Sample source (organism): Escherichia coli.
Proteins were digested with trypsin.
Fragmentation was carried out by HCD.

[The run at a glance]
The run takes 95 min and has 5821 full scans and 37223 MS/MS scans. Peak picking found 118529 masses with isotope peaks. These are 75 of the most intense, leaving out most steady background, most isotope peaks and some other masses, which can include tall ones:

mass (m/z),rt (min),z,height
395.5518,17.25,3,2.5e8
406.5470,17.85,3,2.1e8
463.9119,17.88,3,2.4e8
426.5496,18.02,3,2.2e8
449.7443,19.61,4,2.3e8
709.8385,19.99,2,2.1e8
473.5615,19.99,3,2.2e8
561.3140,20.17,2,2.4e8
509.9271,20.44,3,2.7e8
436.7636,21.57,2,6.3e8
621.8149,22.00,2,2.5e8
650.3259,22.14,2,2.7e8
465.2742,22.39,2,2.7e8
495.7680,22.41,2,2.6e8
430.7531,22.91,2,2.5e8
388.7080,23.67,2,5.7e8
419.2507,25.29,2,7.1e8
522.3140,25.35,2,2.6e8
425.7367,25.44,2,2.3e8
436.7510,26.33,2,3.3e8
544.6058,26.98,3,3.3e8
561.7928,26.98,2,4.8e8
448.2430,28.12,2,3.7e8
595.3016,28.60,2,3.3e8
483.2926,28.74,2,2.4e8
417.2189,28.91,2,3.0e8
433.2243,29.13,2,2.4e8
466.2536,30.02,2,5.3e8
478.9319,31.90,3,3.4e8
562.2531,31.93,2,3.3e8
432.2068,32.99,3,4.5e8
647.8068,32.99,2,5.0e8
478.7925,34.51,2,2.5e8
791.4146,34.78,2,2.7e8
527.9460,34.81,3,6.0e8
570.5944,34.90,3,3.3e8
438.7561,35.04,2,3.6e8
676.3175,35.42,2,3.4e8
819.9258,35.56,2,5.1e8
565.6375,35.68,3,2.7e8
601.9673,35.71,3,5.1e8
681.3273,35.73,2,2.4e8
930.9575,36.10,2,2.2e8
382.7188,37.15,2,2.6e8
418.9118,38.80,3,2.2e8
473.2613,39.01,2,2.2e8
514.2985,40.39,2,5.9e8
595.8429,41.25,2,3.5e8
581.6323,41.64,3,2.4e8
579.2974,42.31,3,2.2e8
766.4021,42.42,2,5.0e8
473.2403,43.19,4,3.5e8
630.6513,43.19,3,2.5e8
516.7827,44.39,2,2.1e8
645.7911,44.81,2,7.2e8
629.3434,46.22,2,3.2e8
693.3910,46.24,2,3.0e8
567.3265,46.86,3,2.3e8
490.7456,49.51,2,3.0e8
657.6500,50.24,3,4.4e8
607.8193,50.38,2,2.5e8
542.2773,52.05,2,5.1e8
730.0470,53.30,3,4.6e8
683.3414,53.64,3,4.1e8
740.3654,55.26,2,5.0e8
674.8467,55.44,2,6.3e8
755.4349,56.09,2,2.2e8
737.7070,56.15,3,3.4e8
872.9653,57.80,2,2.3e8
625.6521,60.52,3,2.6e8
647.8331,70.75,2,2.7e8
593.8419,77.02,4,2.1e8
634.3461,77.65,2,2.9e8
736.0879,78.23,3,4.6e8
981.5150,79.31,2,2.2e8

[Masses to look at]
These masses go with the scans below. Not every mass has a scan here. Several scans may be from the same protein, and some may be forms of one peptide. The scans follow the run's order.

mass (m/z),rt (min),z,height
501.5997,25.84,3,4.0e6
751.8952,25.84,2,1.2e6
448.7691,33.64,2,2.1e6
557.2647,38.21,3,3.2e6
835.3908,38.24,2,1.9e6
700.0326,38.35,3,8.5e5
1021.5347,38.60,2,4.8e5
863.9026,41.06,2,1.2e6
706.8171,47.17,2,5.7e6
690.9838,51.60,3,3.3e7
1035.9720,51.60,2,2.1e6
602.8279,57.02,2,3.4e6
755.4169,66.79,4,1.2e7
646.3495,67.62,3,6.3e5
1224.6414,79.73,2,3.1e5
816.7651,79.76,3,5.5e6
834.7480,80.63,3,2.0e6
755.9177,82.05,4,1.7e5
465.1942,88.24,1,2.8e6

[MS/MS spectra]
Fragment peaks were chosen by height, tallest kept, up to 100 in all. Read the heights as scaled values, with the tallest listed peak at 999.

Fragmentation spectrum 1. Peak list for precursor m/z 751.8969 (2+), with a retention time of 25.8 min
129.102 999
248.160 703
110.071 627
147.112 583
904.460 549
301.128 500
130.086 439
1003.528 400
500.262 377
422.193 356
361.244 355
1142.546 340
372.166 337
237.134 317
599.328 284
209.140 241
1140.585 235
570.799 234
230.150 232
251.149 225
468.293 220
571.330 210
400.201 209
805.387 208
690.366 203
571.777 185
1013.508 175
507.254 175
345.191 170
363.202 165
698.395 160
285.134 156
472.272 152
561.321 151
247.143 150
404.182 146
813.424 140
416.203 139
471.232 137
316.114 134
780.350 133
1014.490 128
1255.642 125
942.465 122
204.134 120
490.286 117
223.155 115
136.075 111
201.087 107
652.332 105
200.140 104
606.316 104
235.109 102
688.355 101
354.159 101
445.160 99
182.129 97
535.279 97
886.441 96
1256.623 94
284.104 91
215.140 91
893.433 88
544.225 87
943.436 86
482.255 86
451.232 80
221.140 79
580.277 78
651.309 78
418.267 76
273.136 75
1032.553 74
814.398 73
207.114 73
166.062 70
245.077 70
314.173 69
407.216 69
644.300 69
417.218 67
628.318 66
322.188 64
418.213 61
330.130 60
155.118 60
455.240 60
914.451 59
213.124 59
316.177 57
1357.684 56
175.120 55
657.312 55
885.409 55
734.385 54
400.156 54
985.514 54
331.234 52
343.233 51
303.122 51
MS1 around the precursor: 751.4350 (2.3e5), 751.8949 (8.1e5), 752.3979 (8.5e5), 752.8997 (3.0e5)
Sequence: KAYHVVDEAELTK (99%)
From: Uncharacterized tRNA/rRNA methyltransferase YfiF (yfiF, P0AGJ6)
Marked peaks:
* 110.07 = H immonium
* 129.10 = y1-H2O
* 130.09 = y1-NH3
* 136.08 = Y immonium
* 147.11 = y1
* 182.13 = b2-H2O
* 200.14 = b2
* 201.09 = internal EA
* 207.11 = internal AY-CO
* 209.14 = internal HV-CO
* 215.14 = internal LT
* 230.15 = y2-H2O
* 235.11 = internal AY
* 237.13 = internal HV
* 245.08 = internal DE
* 248.16 = y2
* 273.14 = internal YH-CO
* 301.13 = internal YH
* 314.17 = internal VVD
* 316.11 = internal DEA
* 330.13 = internal EAE
* 343.23 = y3-H2O
* 345.19 = b3-H2O
* 361.24 = y3
* 363.20 = b3
* 372.17 = internal AYH
* 407.22 = b7^2
* 451.23 = internal HVVD
* 471.23 = internal AYHV
* 472.27 = y4-H2O
* 482.26 = b4-H2O
* 490.29 = y4
* 500.26 = b4
* 507.25 = b9^2
* 561.32 = y5
* 570.80 = y10^2
* 571.33 = a5
* 571.78 = b10^2
* 599.33 = b5
* 628.32 = b11^2
* 652.33 = y11^2
* 690.37 = y6
* 698.40 = b6
* 805.39 = y7
* 813.42 = b7
* 904.46 = y8
* 942.47 = b8
* 985.51 = y9-H2O
* 1003.53 = y9
* 1013.51 = b9
* 1140.59 = y10
* 1142.55 = b10

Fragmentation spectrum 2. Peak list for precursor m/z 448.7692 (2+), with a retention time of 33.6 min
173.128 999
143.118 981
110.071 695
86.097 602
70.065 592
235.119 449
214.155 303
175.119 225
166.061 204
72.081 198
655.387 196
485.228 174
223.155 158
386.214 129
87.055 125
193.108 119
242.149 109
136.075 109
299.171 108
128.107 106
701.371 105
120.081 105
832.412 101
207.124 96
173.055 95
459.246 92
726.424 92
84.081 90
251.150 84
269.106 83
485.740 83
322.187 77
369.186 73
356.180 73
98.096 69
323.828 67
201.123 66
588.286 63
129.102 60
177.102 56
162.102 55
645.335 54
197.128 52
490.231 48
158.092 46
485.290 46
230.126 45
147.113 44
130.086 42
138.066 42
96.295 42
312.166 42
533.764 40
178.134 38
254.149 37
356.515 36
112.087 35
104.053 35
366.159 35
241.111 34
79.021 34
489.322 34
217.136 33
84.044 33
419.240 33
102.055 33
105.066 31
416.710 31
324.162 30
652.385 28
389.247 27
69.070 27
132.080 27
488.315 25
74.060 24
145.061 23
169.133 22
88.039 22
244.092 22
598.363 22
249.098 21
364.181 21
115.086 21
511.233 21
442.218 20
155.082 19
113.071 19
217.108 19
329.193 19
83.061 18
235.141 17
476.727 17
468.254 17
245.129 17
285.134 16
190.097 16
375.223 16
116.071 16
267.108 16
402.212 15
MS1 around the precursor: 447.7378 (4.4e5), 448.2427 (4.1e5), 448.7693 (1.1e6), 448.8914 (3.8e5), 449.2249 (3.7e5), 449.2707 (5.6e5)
Sequence: (+57.02)-LAGLVGPGR (75%) or something unlisted (25%)
From: Protein YeeZ (yeeZ, P0AD13), if the peptide is right
Marked peaks:
* 70.07 = P immonium
* 72.08 = V immonium
* 86.10 = L/I immonium
* 112.09 = R-NH3 immonium
* 143.12 = a1
* 158.09 = y1-NH3
* 175.12 = y1
* 214.16 = a2
* 242.15 = b2
* 254.15 = internal VGP
* 299.17 = b3
* 312.17 = y3-NH3
* 329.19 = y3
* 369.19 = y4-NH3
* 386.21 = y4
* 468.25 = y5-NH3
* 598.36 = y6
* 655.39 = y7
* 726.42 = y8

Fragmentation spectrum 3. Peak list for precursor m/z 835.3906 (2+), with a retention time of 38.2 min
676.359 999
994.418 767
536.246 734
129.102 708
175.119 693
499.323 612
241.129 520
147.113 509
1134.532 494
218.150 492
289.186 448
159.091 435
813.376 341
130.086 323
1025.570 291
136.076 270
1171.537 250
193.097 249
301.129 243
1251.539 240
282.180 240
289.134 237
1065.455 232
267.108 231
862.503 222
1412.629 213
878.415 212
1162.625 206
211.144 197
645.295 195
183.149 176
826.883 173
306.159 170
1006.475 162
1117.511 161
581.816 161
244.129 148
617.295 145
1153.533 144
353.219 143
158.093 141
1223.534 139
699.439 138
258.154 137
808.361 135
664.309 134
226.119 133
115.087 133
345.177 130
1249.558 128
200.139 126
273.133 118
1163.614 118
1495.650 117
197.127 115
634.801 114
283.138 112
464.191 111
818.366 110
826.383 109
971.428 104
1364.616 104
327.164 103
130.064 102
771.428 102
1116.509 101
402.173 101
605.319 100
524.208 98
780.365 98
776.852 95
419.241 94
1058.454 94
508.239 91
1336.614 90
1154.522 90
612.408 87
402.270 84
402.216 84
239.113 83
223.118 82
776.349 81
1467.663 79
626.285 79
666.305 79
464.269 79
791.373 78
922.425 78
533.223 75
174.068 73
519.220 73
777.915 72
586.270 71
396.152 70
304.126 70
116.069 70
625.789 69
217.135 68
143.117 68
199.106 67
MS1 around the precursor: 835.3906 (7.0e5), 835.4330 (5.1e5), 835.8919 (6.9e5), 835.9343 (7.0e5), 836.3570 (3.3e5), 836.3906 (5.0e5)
Sequence: TRYDQQSDAWIMR (99%)
From: Uncharacterized protein YebV (yebV, P64503)
Marked peaks:
* 136.08 = Y immonium
* 158.09 = y1-NH3
* 159.09 = W immonium
* 175.12 = y1
* 241.13 = b2-NH3
* 258.15 = b2
* 289.13 = y2-NH3
* 306.16 = y2
* 402.22 = y3-NH3
* 419.24 = y3
* 519.22 = b4-NH3
* 533.22 = b9^2
* 536.25 = b4
* 605.32 = y4
* 664.31 = b5
* 676.36 = y5
* 776.35 = y12-NH3^2
* 776.85 = y12-NH3^2 isotope
* 791.37 = y6
* 826.38 = precursor-H2O^2
* 826.88 = precursor-NH3^2
* 878.42 = y7
* 994.42 = b8
* 1006.48 = y8
* 1065.46 = b9
* 1116.51 = y9-H2O
* 1117.51 = y9-NH3
* 1134.53 = y9
* 1223.53 = a10
* 1249.56 = y10
* 1251.54 = b10
* 1336.61 = a11
* 1364.62 = b11
* 1412.63 = y11
* 1467.66 = a12
* 1495.65 = b12

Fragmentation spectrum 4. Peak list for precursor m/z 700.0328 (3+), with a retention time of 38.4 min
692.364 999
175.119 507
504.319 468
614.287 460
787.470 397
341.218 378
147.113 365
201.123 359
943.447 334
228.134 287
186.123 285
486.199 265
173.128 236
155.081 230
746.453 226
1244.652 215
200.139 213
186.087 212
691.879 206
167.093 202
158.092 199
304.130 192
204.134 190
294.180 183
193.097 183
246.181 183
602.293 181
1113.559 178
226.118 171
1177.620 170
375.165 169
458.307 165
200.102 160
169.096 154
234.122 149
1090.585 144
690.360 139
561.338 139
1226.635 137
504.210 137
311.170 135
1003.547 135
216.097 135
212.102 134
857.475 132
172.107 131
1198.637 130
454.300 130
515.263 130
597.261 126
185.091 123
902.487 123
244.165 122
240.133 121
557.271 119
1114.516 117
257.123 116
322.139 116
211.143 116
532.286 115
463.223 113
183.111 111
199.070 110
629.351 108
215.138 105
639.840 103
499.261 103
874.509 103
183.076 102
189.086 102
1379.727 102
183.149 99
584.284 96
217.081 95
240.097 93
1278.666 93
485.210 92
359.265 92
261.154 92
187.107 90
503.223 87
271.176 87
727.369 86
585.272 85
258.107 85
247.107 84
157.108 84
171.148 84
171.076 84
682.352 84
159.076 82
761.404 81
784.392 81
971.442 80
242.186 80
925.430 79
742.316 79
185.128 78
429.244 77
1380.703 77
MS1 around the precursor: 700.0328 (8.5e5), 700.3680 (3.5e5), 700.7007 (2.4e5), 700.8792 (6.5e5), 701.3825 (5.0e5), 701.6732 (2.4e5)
Sequence: QAGYTVVTTSSEQGK(+57.02)PLFK (65%) or QAGYTVVTTSSEQGKPLFK(+57.02) (5%) or something unlisted (30%)
The doubt is over which residue is modified.
From: Uncharacterized tRNA/rRNA methyltransferase YfiF (yfiF, P0AGJ6), if the peptide is right
Marked peaks, assuming the first:
* 147.11 = y1
* 172.11 = a2
* 183.08 = b2-NH3
* 200.10 = b2
* 204.13 = y3^2
* 240.10 = b3-NH3
* 257.12 = b3
* 294.18 = y2
* 304.13 = internal GYT-H2O
* 322.14 = internal GYT
* 429.24 = y7-NH3^2
* 503.22 = b5-H2O
* 504.21 = b5-NH3
* 504.32 = y4
* 602.29 = b6-H2O
* 639.84 = y11^2
* 690.36 = y12^2
* 746.45 = y6
* 857.48 = y7-NH3
* 874.51 = y7
* 1003.55 = y8
* 1090.59 = y9
* 1177.62 = y10
* 1278.67 = y11
* 1379.73 = y12

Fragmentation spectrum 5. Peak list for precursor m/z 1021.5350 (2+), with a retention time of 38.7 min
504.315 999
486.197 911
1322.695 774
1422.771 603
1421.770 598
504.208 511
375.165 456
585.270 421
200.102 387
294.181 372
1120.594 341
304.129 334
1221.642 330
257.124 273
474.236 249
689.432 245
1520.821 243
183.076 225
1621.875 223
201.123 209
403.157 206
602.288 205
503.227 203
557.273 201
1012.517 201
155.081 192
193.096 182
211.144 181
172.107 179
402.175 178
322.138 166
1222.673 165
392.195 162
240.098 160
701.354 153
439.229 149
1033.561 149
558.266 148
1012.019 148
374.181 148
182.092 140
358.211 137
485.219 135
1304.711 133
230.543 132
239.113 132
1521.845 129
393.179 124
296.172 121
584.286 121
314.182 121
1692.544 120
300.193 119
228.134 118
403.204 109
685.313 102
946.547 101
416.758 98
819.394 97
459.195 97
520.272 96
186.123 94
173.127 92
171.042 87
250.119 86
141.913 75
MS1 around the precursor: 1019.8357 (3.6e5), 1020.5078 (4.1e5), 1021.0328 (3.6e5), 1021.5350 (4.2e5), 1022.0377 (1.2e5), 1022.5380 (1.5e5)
Sequence: QAGYTVVTTSSEQGKPLFK selected as M+1 (99%)
From: Uncharacterized tRNA/rRNA methyltransferase YfiF (yfiF, P0AGJ6)
Marked peaks:
* 172.11 = a2
* 173.13 = internal TV-CO
* 182.09 = b2-H2O
* 183.08 = b2-NH3
* 186.12 = internal GK
* 200.10 = b2
* 201.12 = internal TV
* 211.14 = internal PL
* 239.11 = b3-H2O
* 240.10 = b3-NH3
* 257.12 = b3
* 294.18 = y2
* 300.19 = internal TVV
* 304.13 = internal GYT-H2O
* 314.18 = internal QGK
* 322.14 = internal GYT
* 358.21 = internal PLF
* 402.18 = b4-H2O
* 403.16 = b4-NH3
* 503.23 = b5-H2O
* 504.21 = b5-NH3
* 504.32 = y4
* 602.29 = b6-H2O
* 689.43 = y6
* 701.35 = b7-H2O
* 1012.02 = precursor-H2O^2
* 1012.52 = precursor-NH3^2
* 1033.56 = y9
* 1120.59 = y10
* 1221.64 = y11
* 1322.70 = y12
* 1421.77 = y13
* 1422.77 = y13 isotope
* 1520.82 = y14
* 1621.88 = y15

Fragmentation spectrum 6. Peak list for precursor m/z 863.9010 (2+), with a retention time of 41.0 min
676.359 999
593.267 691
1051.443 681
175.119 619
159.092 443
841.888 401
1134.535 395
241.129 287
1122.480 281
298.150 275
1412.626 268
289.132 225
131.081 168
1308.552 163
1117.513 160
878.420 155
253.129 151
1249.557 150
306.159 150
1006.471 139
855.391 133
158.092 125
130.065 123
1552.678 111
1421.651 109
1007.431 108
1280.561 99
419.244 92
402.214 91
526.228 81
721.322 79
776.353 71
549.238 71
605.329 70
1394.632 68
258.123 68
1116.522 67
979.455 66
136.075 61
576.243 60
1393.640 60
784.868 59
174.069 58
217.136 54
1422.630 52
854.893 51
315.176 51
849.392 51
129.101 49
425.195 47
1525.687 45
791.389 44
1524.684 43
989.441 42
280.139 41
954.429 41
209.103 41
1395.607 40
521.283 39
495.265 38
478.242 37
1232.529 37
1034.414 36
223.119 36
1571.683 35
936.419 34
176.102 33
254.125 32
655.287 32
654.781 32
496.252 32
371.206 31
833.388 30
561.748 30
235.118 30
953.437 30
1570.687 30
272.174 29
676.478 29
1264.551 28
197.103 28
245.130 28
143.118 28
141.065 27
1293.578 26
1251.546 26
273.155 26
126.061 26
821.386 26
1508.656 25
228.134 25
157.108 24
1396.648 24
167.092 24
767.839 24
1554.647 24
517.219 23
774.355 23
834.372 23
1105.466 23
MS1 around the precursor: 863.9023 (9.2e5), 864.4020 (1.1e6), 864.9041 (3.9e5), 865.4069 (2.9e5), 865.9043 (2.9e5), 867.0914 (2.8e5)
Compared with scan 3, this peptide measures about 57.02 Da heavier. Recurring here: that scan's y4, y5, y6, y7, y8, y9, y10 and y11. Moved by the same mass: that scan's b2 to 315.18, b4 to 593.27, b5 to 721.32, b8 to 1051.44, b9 to 1122.48.
Sequence: (+57.02)-TRYDQQSDAWIMR (85%) or something unlisted (15%)
From: Uncharacterized protein YebV (yebV, P64503)
Marked peaks:
* 131.08 = a1
* 136.08 = Y immonium
* 157.11 = y1-H2O
* 158.09 = y1-NH3
* 159.09 = W immonium
* 175.12 = y1
* 217.14 = internal IM-CO
* 245.13 = internal IM
* 258.12 = internal AW
* 289.13 = y2-NH3
* 298.15 = b2-NH3
* 306.16 = y2
* 315.18 = b2
* 371.21 = internal AWI
* 402.21 = y3-NH3
* 419.24 = y3
* 425.20 = b6^2
* 478.24 = b3
* 517.22 = b8-H2O^2
* 526.23 = b8^2
* 561.75 = b9^2
* 576.24 = b4-NH3
* 593.27 = b4
* 605.33 = y4
* 654.78 = b10^2
* 655.29 = b10^2 isotope
* 676.36 = y5
* 721.32 = b5
* 767.84 = b12-H2O^2
* 774.36 = y6-NH3
* 776.35 = y12-NH3^2
* 784.87 = y12^2
* 791.39 = y6
* 821.39 = a6
* 849.39 = b6
* 854.89 = precursor-H2O^2
* 855.39 = precursor-NH3^2
* 878.42 = y7
* 936.42 = b7
* 989.44 = y8-NH3
* 1006.47 = y8
* 1034.41 = b8-NH3
* 1051.44 = b8
* 1105.47 = b9-NH3
* 1116.52 = y9-H2O
* 1117.51 = y9-NH3
* 1122.48 = b9
* 1134.54 = y9
* 1232.53 = y10-NH3
* 1249.56 = y10
* 1280.56 = a10
* 1308.55 = b10
* 1393.64 = a11
* 1394.63 = y11-H2O
* 1395.61 = y11-NH3
* 1412.63 = y11
* 1421.65 = b11
* 1524.68 = a12
* 1525.69 = a12 isotope
* 1552.68 = b12

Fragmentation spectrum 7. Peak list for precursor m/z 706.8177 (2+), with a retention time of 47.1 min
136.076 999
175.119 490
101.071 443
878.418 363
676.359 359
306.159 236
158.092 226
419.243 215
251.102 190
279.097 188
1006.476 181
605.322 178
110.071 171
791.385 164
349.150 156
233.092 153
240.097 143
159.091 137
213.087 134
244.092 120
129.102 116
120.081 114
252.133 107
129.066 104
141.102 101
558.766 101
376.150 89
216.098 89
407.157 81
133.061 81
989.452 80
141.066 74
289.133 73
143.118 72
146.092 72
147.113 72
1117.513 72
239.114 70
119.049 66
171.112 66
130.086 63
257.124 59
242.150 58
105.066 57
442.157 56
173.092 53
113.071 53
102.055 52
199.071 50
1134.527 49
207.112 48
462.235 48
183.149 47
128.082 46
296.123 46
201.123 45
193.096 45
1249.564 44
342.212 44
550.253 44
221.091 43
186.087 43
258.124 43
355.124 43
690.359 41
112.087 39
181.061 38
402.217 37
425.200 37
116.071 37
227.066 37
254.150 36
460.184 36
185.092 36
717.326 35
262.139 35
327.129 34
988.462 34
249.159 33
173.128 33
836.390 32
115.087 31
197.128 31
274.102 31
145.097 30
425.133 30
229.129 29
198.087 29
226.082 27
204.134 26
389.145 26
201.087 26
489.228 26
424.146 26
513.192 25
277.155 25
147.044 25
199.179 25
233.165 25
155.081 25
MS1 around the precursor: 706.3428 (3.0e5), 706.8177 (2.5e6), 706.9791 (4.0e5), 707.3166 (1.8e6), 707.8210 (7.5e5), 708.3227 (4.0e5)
Relative to scan 3, the neutral mass is about 257.15 Da lighter. Recurring here: scan 3's y3, y4, y5, y6, y7, y8, y9 and y10. Shifted by that mass: scan 3's b4 to 279.10 (b2 here), b5 to 407.16 (b3 here).
Sequence: YDQQSDAWIMR (99%)
From: Uncharacterized protein YebV (yebV, P64503)
Marked peaks:
* 101.07 = Q immonium
* 112.09 = R-NH3 immonium
* 136.08 = Y immonium
* 158.09 = y1-NH3
* 159.09 = W immonium
* 175.12 = y1
* 198.09 = internal QS-H2O
* 216.10 = internal QS
* 229.13 = internal QQ-CO
* 244.09 = internal DQ
* 251.10 = a2
* 257.12 = internal QQ
* 258.12 = internal AW
* 274.10 = internal SDA
* 279.10 = b2
* 289.13 = y2-NH3
* 306.16 = y2
* 389.15 = b3-H2O
* 402.22 = y3-NH3
* 407.16 = b3
* 419.24 = y3
* 460.18 = internal SDAW
* 558.77 = y9-H2O^2
* 605.32 = y4
* 676.36 = y5
* 791.39 = y6
* 878.42 = y7
* 988.46 = y8-H2O
* 989.45 = y8-NH3
* 1006.48 = y8
* 1117.51 = y9-NH3
* 1134.53 = y9
* 1249.56 = y10

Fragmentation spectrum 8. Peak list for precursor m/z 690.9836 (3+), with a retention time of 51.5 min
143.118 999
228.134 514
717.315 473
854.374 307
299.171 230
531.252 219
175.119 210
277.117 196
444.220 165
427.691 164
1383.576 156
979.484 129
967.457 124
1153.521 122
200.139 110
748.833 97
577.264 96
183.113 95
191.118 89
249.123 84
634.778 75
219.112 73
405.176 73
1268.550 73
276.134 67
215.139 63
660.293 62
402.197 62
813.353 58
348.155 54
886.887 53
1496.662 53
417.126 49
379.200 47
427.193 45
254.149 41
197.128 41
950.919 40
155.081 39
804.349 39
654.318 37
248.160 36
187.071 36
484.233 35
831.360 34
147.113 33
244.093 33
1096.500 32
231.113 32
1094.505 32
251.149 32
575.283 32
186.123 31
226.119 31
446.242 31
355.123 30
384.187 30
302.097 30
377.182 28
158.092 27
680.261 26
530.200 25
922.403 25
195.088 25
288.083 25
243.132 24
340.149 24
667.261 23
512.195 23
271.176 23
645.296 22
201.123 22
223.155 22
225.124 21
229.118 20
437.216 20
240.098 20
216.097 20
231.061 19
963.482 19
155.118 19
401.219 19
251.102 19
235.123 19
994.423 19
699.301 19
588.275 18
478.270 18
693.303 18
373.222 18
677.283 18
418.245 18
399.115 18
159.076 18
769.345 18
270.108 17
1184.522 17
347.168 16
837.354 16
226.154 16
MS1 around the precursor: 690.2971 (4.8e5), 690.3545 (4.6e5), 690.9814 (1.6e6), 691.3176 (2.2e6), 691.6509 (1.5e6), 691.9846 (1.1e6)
Sequence: (+57.02)-IGAFEIDDGELHGESPGDR (85%) or something unlisted (15%)
From: Uncharacterized protein YebV (yebV, P64503)
Marked peaks:
* 143.12 = a1
* 155.08 = internal PG
* 158.09 = y1-NH3
* 159.08 = internal GE-CO
* 175.12 = y1
* 187.07 = internal GE
* 191.12 = internal AF-CO
* 195.09 = internal HG
* 200.14 = a2
* 201.12 = internal ID-CO
* 215.14 = internal EI-CO
* 219.11 = internal AF
* 223.16 = internal LH-CO
* 225.12 = internal EI-H2O
* 228.13 = b2
* 229.12 = internal ID
* 231.06 = internal DD
* 243.13 = internal EI
* 249.12 = internal FE-CO
* 251.15 = internal LH
* 270.11 = internal PGD
* 271.18 = a3
* 276.13 = internal GAF
* 277.12 = internal FE
* 288.08 = internal DDG
* 299.17 = b3
* 302.10 = internal DGE
* 347.17 = y3
* 348.16 = internal AFE
* 405.18 = internal GAFE
* 417.13 = internal DDGE
* 418.25 = a4
* 427.19 = y4-NH3
* 427.69 = y8^2
* 437.22 = internal GELH
* 444.22 = y4
* 446.24 = b4
* 484.23 = y9^2
* 531.25 = y5
* 575.28 = b5
* 577.26 = y11^2
* 634.78 = y12^2
* 660.29 = y6
* 699.30 = y7-H2O
* 717.32 = y7
* 748.83 = y14^2
* 804.35 = y15-H2O^2
* 813.35 = y15^2
* 837.35 = y8-NH3
* 854.37 = y8
* 886.89 = y16^2
* 922.40 = y17^2
* 950.92 = y18^2
* 967.46 = y9
* 1096.50 = y10
* 1153.52 = y11
* 1268.55 = y12
* 1383.58 = y13
* 1496.66 = y14

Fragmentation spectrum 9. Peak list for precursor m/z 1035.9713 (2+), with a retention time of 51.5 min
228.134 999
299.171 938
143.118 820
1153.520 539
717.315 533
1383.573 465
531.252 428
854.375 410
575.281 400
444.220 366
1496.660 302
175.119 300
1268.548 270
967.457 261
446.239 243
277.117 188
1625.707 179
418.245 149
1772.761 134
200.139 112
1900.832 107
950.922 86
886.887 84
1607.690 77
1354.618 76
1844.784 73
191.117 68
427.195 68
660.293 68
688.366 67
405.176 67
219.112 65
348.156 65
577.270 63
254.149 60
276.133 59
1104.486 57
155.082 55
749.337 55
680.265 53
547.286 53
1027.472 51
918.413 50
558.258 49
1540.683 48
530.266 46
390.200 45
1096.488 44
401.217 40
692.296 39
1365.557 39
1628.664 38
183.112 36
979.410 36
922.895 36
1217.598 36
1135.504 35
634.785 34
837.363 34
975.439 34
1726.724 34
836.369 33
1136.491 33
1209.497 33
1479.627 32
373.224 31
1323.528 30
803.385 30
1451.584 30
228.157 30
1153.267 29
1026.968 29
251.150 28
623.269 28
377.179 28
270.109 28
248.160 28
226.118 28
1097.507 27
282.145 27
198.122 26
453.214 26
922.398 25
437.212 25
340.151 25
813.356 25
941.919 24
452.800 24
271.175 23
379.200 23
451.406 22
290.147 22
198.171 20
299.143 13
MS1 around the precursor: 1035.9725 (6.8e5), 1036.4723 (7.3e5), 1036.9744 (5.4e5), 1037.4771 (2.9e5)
The same neutral mass as scan 8, in a different charge state and at about the same time. The peaks in common include that scan's y12, y12^2, y13, y14, y15^2, y16^2, y17^2 and y18^2.
Sequence: (+57.02)-IGAFEIDDGELHGESPGDR (90%)
From: Uncharacterized protein YebV (yebV, P64503)
Marked peaks:
* 143.12 = a1
* 155.08 = internal PG
* 175.12 = y1
* 191.12 = internal AF-CO
* 200.14 = a2
* 219.11 = internal AF
* 228.13 = b2
* 251.15 = internal LH
* 270.11 = internal PGD
* 271.18 = a3
* 276.13 = internal GAF
* 277.12 = internal FE
* 290.15 = y2
* 299.17 = b3
* 348.16 = internal AFE
* 390.20 = internal FEI
* 405.18 = internal GAFE
* 418.25 = a4
* 427.20 = y4-NH3
* 437.21 = internal GELH
* 444.22 = y4
* 446.24 = b4
* 531.25 = y5
* 547.29 = a5
* 575.28 = b5
* 577.27 = y11^2
* 634.79 = y12^2
* 660.29 = y6
* 688.37 = b6
* 692.30 = y13^2
* 717.32 = y7
* 803.39 = b7
* 813.36 = y15^2
* 836.37 = y8-H2O
* 854.38 = y8
* 886.89 = y16^2
* 918.41 = b8
* 922.40 = y17^2
* 922.90 = y17^2 isotope
* 941.92 = y18-H2O^2
* 950.92 = y18^2
* 967.46 = y9
* 975.44 = b9
* 1026.97 = precursor-H2O^2
* 1027.47 = precursor-H2O^2 isotope
* 1096.49 = y10
* 1104.49 = b10
* 1135.50 = y11-H2O
* 1136.49 = y11-NH3
* 1153.52 = y11
* 1268.55 = y12
* 1354.62 = b12
* 1365.56 = y13-H2O
* 1383.57 = y13
* 1479.63 = y14-NH3
* 1496.66 = y14
* 1540.68 = b14
* 1607.69 = y15-H2O
* 1625.71 = y15
* 1772.76 = y16
* 1900.83 = y18

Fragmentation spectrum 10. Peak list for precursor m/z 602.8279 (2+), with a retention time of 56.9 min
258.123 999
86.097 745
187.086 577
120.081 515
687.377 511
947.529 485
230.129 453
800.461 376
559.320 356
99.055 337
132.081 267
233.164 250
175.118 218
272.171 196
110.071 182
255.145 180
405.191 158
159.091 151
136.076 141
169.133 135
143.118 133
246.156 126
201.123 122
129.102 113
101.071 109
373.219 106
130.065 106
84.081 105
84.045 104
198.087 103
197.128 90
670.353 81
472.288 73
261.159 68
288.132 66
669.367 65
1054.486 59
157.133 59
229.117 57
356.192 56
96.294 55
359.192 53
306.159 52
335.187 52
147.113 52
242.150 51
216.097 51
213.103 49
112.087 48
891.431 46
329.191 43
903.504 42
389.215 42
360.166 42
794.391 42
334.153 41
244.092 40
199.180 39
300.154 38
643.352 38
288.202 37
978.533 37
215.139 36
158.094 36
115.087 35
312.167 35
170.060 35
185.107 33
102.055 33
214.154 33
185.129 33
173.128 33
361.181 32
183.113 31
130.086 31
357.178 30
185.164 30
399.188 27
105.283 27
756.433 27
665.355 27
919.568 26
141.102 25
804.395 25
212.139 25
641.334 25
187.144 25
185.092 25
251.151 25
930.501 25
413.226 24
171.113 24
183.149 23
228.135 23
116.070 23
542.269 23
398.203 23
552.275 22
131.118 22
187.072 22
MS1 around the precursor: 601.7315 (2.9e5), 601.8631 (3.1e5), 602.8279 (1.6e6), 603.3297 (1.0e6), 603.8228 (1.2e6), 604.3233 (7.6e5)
Sequence: AWFIQSVTPR (99%)
From: Uncharacterized tRNA/rRNA methyltransferase YfiF (yfiF, P0AGJ6)
Marked peaks:
* 84.05 = Q-NH3 immonium
* 86.10 = L/I immonium
* 101.07 = Q immonium
* 112.09 = R-NH3 immonium
* 120.08 = F immonium
* 158.09 = y1-NH3
* 159.09 = W immonium
* 173.13 = internal VT-CO
* 175.12 = y1
* 183.11 = internal VT-H2O
* 201.12 = internal VT
* 214.15 = internal IQ-CO
* 230.13 = a2
* 233.16 = internal FI-CO
* 242.15 = internal IQ
* 255.15 = y2-NH3
* 258.12 = b2
* 261.16 = internal FI
* 272.17 = y2
* 306.16 = internal WF-CO
* 334.15 = internal WF
* 335.19 = y6-H2O^2
* 356.19 = y3-NH3
* 373.22 = y3
* 389.22 = internal FIQ
* 405.19 = b3
* 472.29 = y4
* 559.32 = y5
* 669.37 = y6-H2O
* 670.35 = y6-NH3
* 687.38 = y6
* 800.46 = y7
* 930.50 = y8-NH3
* 947.53 = y8
Likely interfering peptide: GSAIDLPVYSYVEHTR, charge 3, m/z 602.97; its peaks: b3 216.10, y3 413.23, y4 542.27, y5 641.33, y6 804.40, y7 891.43, y8 1054.49

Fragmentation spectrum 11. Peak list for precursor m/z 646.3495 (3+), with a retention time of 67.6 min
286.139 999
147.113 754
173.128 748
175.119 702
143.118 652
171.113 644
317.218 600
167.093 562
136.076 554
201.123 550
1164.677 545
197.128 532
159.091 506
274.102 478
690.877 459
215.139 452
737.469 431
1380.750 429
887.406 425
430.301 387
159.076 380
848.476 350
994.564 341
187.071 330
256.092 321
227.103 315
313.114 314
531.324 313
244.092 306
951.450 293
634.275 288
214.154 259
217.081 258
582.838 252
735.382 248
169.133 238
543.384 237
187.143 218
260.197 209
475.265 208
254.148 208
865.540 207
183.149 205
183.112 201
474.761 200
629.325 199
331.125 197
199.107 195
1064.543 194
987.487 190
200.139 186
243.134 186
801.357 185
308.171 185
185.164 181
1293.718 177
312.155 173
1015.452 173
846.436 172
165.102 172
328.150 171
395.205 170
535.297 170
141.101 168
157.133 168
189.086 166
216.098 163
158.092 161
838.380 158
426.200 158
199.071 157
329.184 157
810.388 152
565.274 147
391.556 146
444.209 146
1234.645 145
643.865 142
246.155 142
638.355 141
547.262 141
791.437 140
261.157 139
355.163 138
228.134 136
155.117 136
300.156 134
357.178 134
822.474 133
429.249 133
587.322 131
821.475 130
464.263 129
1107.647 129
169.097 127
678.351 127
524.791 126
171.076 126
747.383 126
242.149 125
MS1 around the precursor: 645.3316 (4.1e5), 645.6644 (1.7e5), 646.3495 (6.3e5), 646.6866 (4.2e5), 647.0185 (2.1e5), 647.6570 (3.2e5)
Sequence: not identified

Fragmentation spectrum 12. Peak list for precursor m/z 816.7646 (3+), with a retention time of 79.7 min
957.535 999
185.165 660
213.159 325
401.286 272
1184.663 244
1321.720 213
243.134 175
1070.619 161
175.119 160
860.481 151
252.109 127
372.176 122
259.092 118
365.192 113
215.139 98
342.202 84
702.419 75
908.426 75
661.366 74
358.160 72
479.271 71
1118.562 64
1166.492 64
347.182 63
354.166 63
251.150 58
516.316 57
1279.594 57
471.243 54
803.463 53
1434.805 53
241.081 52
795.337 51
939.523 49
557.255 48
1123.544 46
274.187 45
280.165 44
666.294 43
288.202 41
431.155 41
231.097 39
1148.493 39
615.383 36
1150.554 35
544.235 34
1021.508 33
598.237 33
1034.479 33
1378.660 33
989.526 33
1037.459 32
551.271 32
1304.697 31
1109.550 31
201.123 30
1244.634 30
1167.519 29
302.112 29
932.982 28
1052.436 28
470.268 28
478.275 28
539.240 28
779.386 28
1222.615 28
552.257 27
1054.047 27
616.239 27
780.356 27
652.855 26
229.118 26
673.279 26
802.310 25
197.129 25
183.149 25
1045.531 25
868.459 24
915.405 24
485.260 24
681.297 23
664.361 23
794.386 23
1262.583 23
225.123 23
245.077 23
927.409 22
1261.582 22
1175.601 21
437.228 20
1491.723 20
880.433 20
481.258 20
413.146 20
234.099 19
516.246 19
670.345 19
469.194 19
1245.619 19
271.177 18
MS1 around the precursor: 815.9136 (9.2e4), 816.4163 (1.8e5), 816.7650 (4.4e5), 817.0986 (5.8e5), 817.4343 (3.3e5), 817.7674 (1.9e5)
Sequence: VLEELEDWLHNLPGTSVDILR (99%)
From: Protein YeeZ (yeeZ, P0AD13)
Marked peaks:
* 175.12 = y1
* 185.17 = a2
* 201.12 = internal DI-CO
* 213.16 = b2
* 215.14 = internal LE-CO
* 225.12 = internal LE-H2O
* 229.12 = internal DI
* 231.10 = internal EE-CO
* 241.08 = internal EE-H2O
* 243.13 = internal LE
* 245.08 = internal ED
* 251.15 = internal LH
* 252.11 = internal HN
* 259.09 = internal EE
* 271.18 = y2-NH3
* 288.20 = y2
* 302.11 = internal DW
* 342.20 = b3
* 354.17 = internal LEE-H2O
* 358.16 = internal LED
* 365.19 = internal LHN
* 372.18 = internal LEE
* 401.29 = y3
* 413.15 = internal EDW-H2O
* 431.16 = internal EDW
* 437.23 = internal WLH
* 470.27 = y9-H2O^2
* 471.24 = b4
* 478.28 = internal LHNL
* 479.27 = y9^2
* 485.26 = internal LEEL
* 516.32 = y4
* 551.27 = internal WLHN
* 552.26 = internal DWLH
* 557.26 = internal PGTSVD
* 615.38 = y5
* 652.86 = y12-NH3^2
* 661.37 = y12^2
* 702.42 = y6
* 803.46 = y7
* 860.48 = y8
* 868.46 = y15^2
* 932.98 = y16^2
* 939.52 = y9-H2O
* 957.54 = y9
* 989.53 = y17^2
* 1045.53 = y18-NH3^2
* 1054.05 = y18^2
* 1070.62 = y10
* 1109.55 = b9-H2O
* 1118.56 = y19^2
* 1184.66 = y11
* 1304.70 = y12-NH3
* 1321.72 = y12
* 1378.66 = b11
* 1434.81 = y13

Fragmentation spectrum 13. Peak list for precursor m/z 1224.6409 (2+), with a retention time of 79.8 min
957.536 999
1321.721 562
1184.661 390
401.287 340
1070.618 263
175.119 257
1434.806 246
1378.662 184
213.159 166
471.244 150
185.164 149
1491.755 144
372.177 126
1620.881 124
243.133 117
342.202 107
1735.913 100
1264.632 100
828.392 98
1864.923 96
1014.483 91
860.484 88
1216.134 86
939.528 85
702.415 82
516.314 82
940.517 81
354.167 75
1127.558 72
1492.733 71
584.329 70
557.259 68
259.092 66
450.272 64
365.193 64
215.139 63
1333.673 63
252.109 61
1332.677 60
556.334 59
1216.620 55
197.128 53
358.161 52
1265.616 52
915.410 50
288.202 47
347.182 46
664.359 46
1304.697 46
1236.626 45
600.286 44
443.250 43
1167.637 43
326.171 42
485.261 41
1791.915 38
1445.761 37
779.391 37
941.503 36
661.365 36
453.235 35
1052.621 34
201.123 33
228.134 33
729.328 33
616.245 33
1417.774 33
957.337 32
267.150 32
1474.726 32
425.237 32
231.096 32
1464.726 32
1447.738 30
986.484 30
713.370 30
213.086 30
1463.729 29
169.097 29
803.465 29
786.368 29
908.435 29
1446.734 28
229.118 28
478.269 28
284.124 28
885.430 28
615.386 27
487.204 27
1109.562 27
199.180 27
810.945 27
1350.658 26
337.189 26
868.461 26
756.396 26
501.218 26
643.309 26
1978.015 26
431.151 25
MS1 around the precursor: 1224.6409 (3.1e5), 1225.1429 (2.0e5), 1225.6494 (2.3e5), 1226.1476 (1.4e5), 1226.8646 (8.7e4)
The same neutral mass as scan 12, in a different charge state and at about the same time. Recurring here: that scan's y8, y9, y10, y11, y12, y12^2, y13 and y15^2.
Sequence: VLEELEDWLHNLPGTSVDILR (99%)
From: Protein YeeZ (yeeZ, P0AD13)
Marked peaks:
* 175.12 = y1
* 185.16 = a2
* 201.12 = internal DI-CO
* 213.16 = b2
* 215.14 = internal LE-CO
* 228.13 = internal NL
* 229.12 = internal DI
* 231.10 = internal EE-CO
* 243.13 = internal LE
* 252.11 = internal HN
* 259.09 = internal EE
* 288.20 = y2
* 342.20 = b3
* 354.17 = internal LEE-H2O
* 358.16 = internal LED
* 365.19 = internal LHN
* 372.18 = internal LEE
* 401.29 = y3
* 443.25 = a4
* 453.24 = b4-H2O
* 471.24 = b4
* 485.26 = internal LEEL
* 487.20 = internal ELED
* 501.22 = internal EELE
* 516.31 = y4
* 556.33 = a5
* 557.26 = internal PGTSVD
* 584.33 = b5
* 615.39 = y5
* 661.37 = y12^2
* 702.42 = y6
* 713.37 = b6
* 803.47 = y7
* 810.95 = y14^2
* 828.39 = b7
* 860.48 = y8
* 868.46 = y15^2
* 939.53 = y9-H2O
* 940.52 = y9-NH3
* 957.54 = y9
* 986.48 = a8
* 1014.48 = b8
* 1070.62 = y10
* 1109.56 = b9-H2O
* 1127.56 = b9
* 1167.64 = y11-NH3
* 1184.66 = y11
* 1216.13 = precursor-NH3^2
* 1236.63 = a10
* 1264.63 = b10
* 1304.70 = y12-NH3
* 1321.72 = y12
* 1378.66 = b11
* 1417.77 = y13-NH3
* 1434.81 = y13
* 1474.73 = b12-NH3
* 1491.76 = b12
* 1620.88 = y14
* 1735.91 = y15

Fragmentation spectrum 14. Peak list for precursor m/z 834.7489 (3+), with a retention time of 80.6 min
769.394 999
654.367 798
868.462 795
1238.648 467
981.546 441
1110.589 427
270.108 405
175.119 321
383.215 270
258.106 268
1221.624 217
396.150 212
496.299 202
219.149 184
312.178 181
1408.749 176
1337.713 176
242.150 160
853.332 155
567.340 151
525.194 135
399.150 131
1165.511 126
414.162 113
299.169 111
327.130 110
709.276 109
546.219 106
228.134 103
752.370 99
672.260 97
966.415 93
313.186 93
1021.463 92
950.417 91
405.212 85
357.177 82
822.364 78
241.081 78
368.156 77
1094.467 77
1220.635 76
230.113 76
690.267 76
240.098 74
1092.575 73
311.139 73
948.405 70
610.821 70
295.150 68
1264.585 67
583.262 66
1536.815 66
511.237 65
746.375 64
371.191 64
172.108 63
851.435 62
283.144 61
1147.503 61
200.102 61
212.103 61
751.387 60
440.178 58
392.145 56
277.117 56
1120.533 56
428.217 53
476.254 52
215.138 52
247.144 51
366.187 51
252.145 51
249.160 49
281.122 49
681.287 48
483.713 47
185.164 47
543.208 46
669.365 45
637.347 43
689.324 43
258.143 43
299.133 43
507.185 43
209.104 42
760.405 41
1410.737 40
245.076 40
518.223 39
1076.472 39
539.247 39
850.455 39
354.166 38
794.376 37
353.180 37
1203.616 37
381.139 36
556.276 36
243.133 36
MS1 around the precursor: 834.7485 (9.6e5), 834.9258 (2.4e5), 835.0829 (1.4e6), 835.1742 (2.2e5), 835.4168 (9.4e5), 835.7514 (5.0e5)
Sequence: SGPGDEFYLQAVQELVDSALAHR (99%)
From: Protein YeeZ (yeeZ, P0AD13)
Marked peaks:
* 172.11 = internal QA-CO
* 175.12 = y1
* 200.10 = internal QA
* 209.10 = internal AH
* 212.10 = internal GPG
* 215.14 = internal EL-CO
* 228.13 = internal VQ
* 230.11 = internal QE-CO
* 240.10 = internal QE-H2O
* 242.15 = internal LQ
* 243.13 = internal EL
* 245.08 = internal DE
* 258.11 = internal QE
* 270.11 = internal PGD
* 277.12 = internal EF
* 281.12 = b4-H2O
* 283.14 = internal FY-CO
* 295.15 = y2-NH3
* 299.13 = b4
* 299.17 = internal QAV
* 311.14 = internal FY
* 312.18 = y2
* 313.19 = internal LQA
* 327.13 = internal GPGD
* 353.18 = internal QEL-H2O
* 357.18 = internal VQE
* 366.19 = y3-NH3
* 371.19 = internal QEL
* 383.22 = y3
* 392.15 = internal DEF
* 396.15 = b5-H2O
* 399.15 = internal PGDE
* 405.21 = internal YLQ
* 414.16 = b5
* 428.22 = internal AVQE
* 440.18 = internal EFY
* 496.30 = y4
* 525.19 = b6-H2O
* 543.21 = b6
* 546.22 = internal PGDEF
* 567.34 = y5
* 610.82 = y11-H2O^2
* 637.35 = y6-NH3
* 654.37 = y6
* 669.37 = y12^2
* 672.26 = b7-H2O
* 690.27 = b7
* 751.39 = y7-H2O
* 752.37 = y7-NH3
* 760.41 = y14-NH3^2
* 769.39 = y7
* 850.46 = y8-H2O
* 851.44 = y8-NH3
* 853.33 = b8
* 868.46 = y8
* 948.41 = b9-H2O
* 966.42 = b9
* 981.55 = y9
* 1076.47 = b10-H2O
* 1092.58 = y10-H2O
* 1094.47 = b10
* 1110.59 = y10
* 1147.50 = b11-H2O
* 1165.51 = b11
* 1220.64 = y11-H2O
* 1221.62 = y11-NH3
* 1238.65 = y11
* 1264.59 = b12
* 1337.71 = y12
* 1408.75 = y13
* 1536.82 = y14

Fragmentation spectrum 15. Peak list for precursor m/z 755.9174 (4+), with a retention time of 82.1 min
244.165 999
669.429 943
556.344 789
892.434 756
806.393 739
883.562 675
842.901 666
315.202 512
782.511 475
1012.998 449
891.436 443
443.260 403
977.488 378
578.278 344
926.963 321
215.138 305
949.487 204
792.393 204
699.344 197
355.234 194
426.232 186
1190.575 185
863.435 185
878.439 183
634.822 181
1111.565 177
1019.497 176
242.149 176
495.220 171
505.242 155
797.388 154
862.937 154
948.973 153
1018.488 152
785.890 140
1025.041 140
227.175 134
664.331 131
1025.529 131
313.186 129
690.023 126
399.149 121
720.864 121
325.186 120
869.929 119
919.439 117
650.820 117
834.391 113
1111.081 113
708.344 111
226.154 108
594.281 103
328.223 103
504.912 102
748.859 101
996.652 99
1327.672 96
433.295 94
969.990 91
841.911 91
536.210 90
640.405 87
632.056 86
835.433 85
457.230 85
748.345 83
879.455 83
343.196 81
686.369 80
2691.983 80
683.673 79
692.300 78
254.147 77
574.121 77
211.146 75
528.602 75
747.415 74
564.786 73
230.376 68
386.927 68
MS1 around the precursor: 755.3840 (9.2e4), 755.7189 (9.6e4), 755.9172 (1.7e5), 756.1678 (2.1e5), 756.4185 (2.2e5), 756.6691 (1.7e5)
Sequence: TAPDGEHGVNLVHLEDVIGAITLLLQAPK (99%)
From: Protein YeeZ (yeeZ, P0AD13)
Marked peaks:
* 215.14 = internal IT
* 226.15 = y2-H2O
* 227.18 = internal LL
* 242.15 = a3
* 244.17 = y2
* 313.19 = internal LQA
* 315.20 = y3
* 328.22 = internal ITL
* 343.20 = internal GAIT
* 355.23 = internal LLQ
* 399.15 = internal PDGE
* 426.23 = y4-NH3
* 443.26 = y4
* 457.23 = internal LEDV
* 495.22 = internal HLED
* 536.21 = internal PDGEH
* 556.34 = y5
* 669.43 = y6
* 720.86 = b14^2
* 782.51 = y7
* 834.39 = b16-NH3^2
* 842.90 = b16^2
* 883.56 = y8
* 892.43 = b17^2
* 948.97 = b18^2
* 977.49 = b19^2
* 996.65 = y9
* 1013.00 = b20^2
* 1111.57 = b22-NH3^2
* 1190.58 = b12

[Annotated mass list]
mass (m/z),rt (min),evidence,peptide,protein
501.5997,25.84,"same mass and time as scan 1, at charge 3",KAYHVVDEAELTK,yfiF
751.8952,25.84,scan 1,KAYHVVDEAELTK,yfiF
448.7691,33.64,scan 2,(+57.02)-LAGLVGPGR (uncertain),"yeeZ, if the peptide is right"
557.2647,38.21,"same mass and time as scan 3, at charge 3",TRYDQQSDAWIMR,yebV
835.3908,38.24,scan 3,TRYDQQSDAWIMR,yebV
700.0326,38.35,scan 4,QAGYTVVTTSSEQGK(+57.02)PLFK (uncertain),"yfiF, if the peptide is right"
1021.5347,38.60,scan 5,QAGYTVVTTSSEQGKPLFK selected as M+1,yfiF
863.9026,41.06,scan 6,(+57.02)-TRYDQQSDAWIMR,yebV
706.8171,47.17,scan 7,YDQQSDAWIMR,yebV
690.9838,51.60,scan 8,(+57.02)-IGAFEIDDGELHGESPGDR,yebV
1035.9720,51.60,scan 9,(+57.02)-IGAFEIDDGELHGESPGDR,yebV
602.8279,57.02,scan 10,AWFIQSVTPR,yfiF
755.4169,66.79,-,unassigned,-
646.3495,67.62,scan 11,unassigned,-
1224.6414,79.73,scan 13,VLEELEDWLHNLPGTSVDILR,yeeZ
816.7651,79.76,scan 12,VLEELEDWLHNLPGTSVDILR,yeeZ
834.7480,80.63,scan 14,SGPGDEFYLQAVQELVDSALAHR,yeeZ
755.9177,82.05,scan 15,TAPDGEHGVNLVHLEDVIGAITLLLQAPK,yeeZ
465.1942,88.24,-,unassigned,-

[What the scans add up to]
- Scans 1, 5 and 10: 3 peptides of Uncharacterized tRNA/rRNA methyltransferase YfiF (yfiF, P0AGJ6). These scans cover residues 130-139, 152-164 and 267-285 of its 345 residues. Scan 4 may belong here too.
- Scans 3, 6, 7, 8 and 9: 3 peptides of Uncharacterized protein YebV (yebV, P64503). These scans cover residues 7-25 and 64-76 of its 78 residues.
- Scans 12, 13, 14 and 15: 3 peptides of Protein YeeZ (yeeZ, P0AD13). These scans cover residues 81-103, 138-158 and 177-205 of its 274 residues. Scan 2 may belong here too.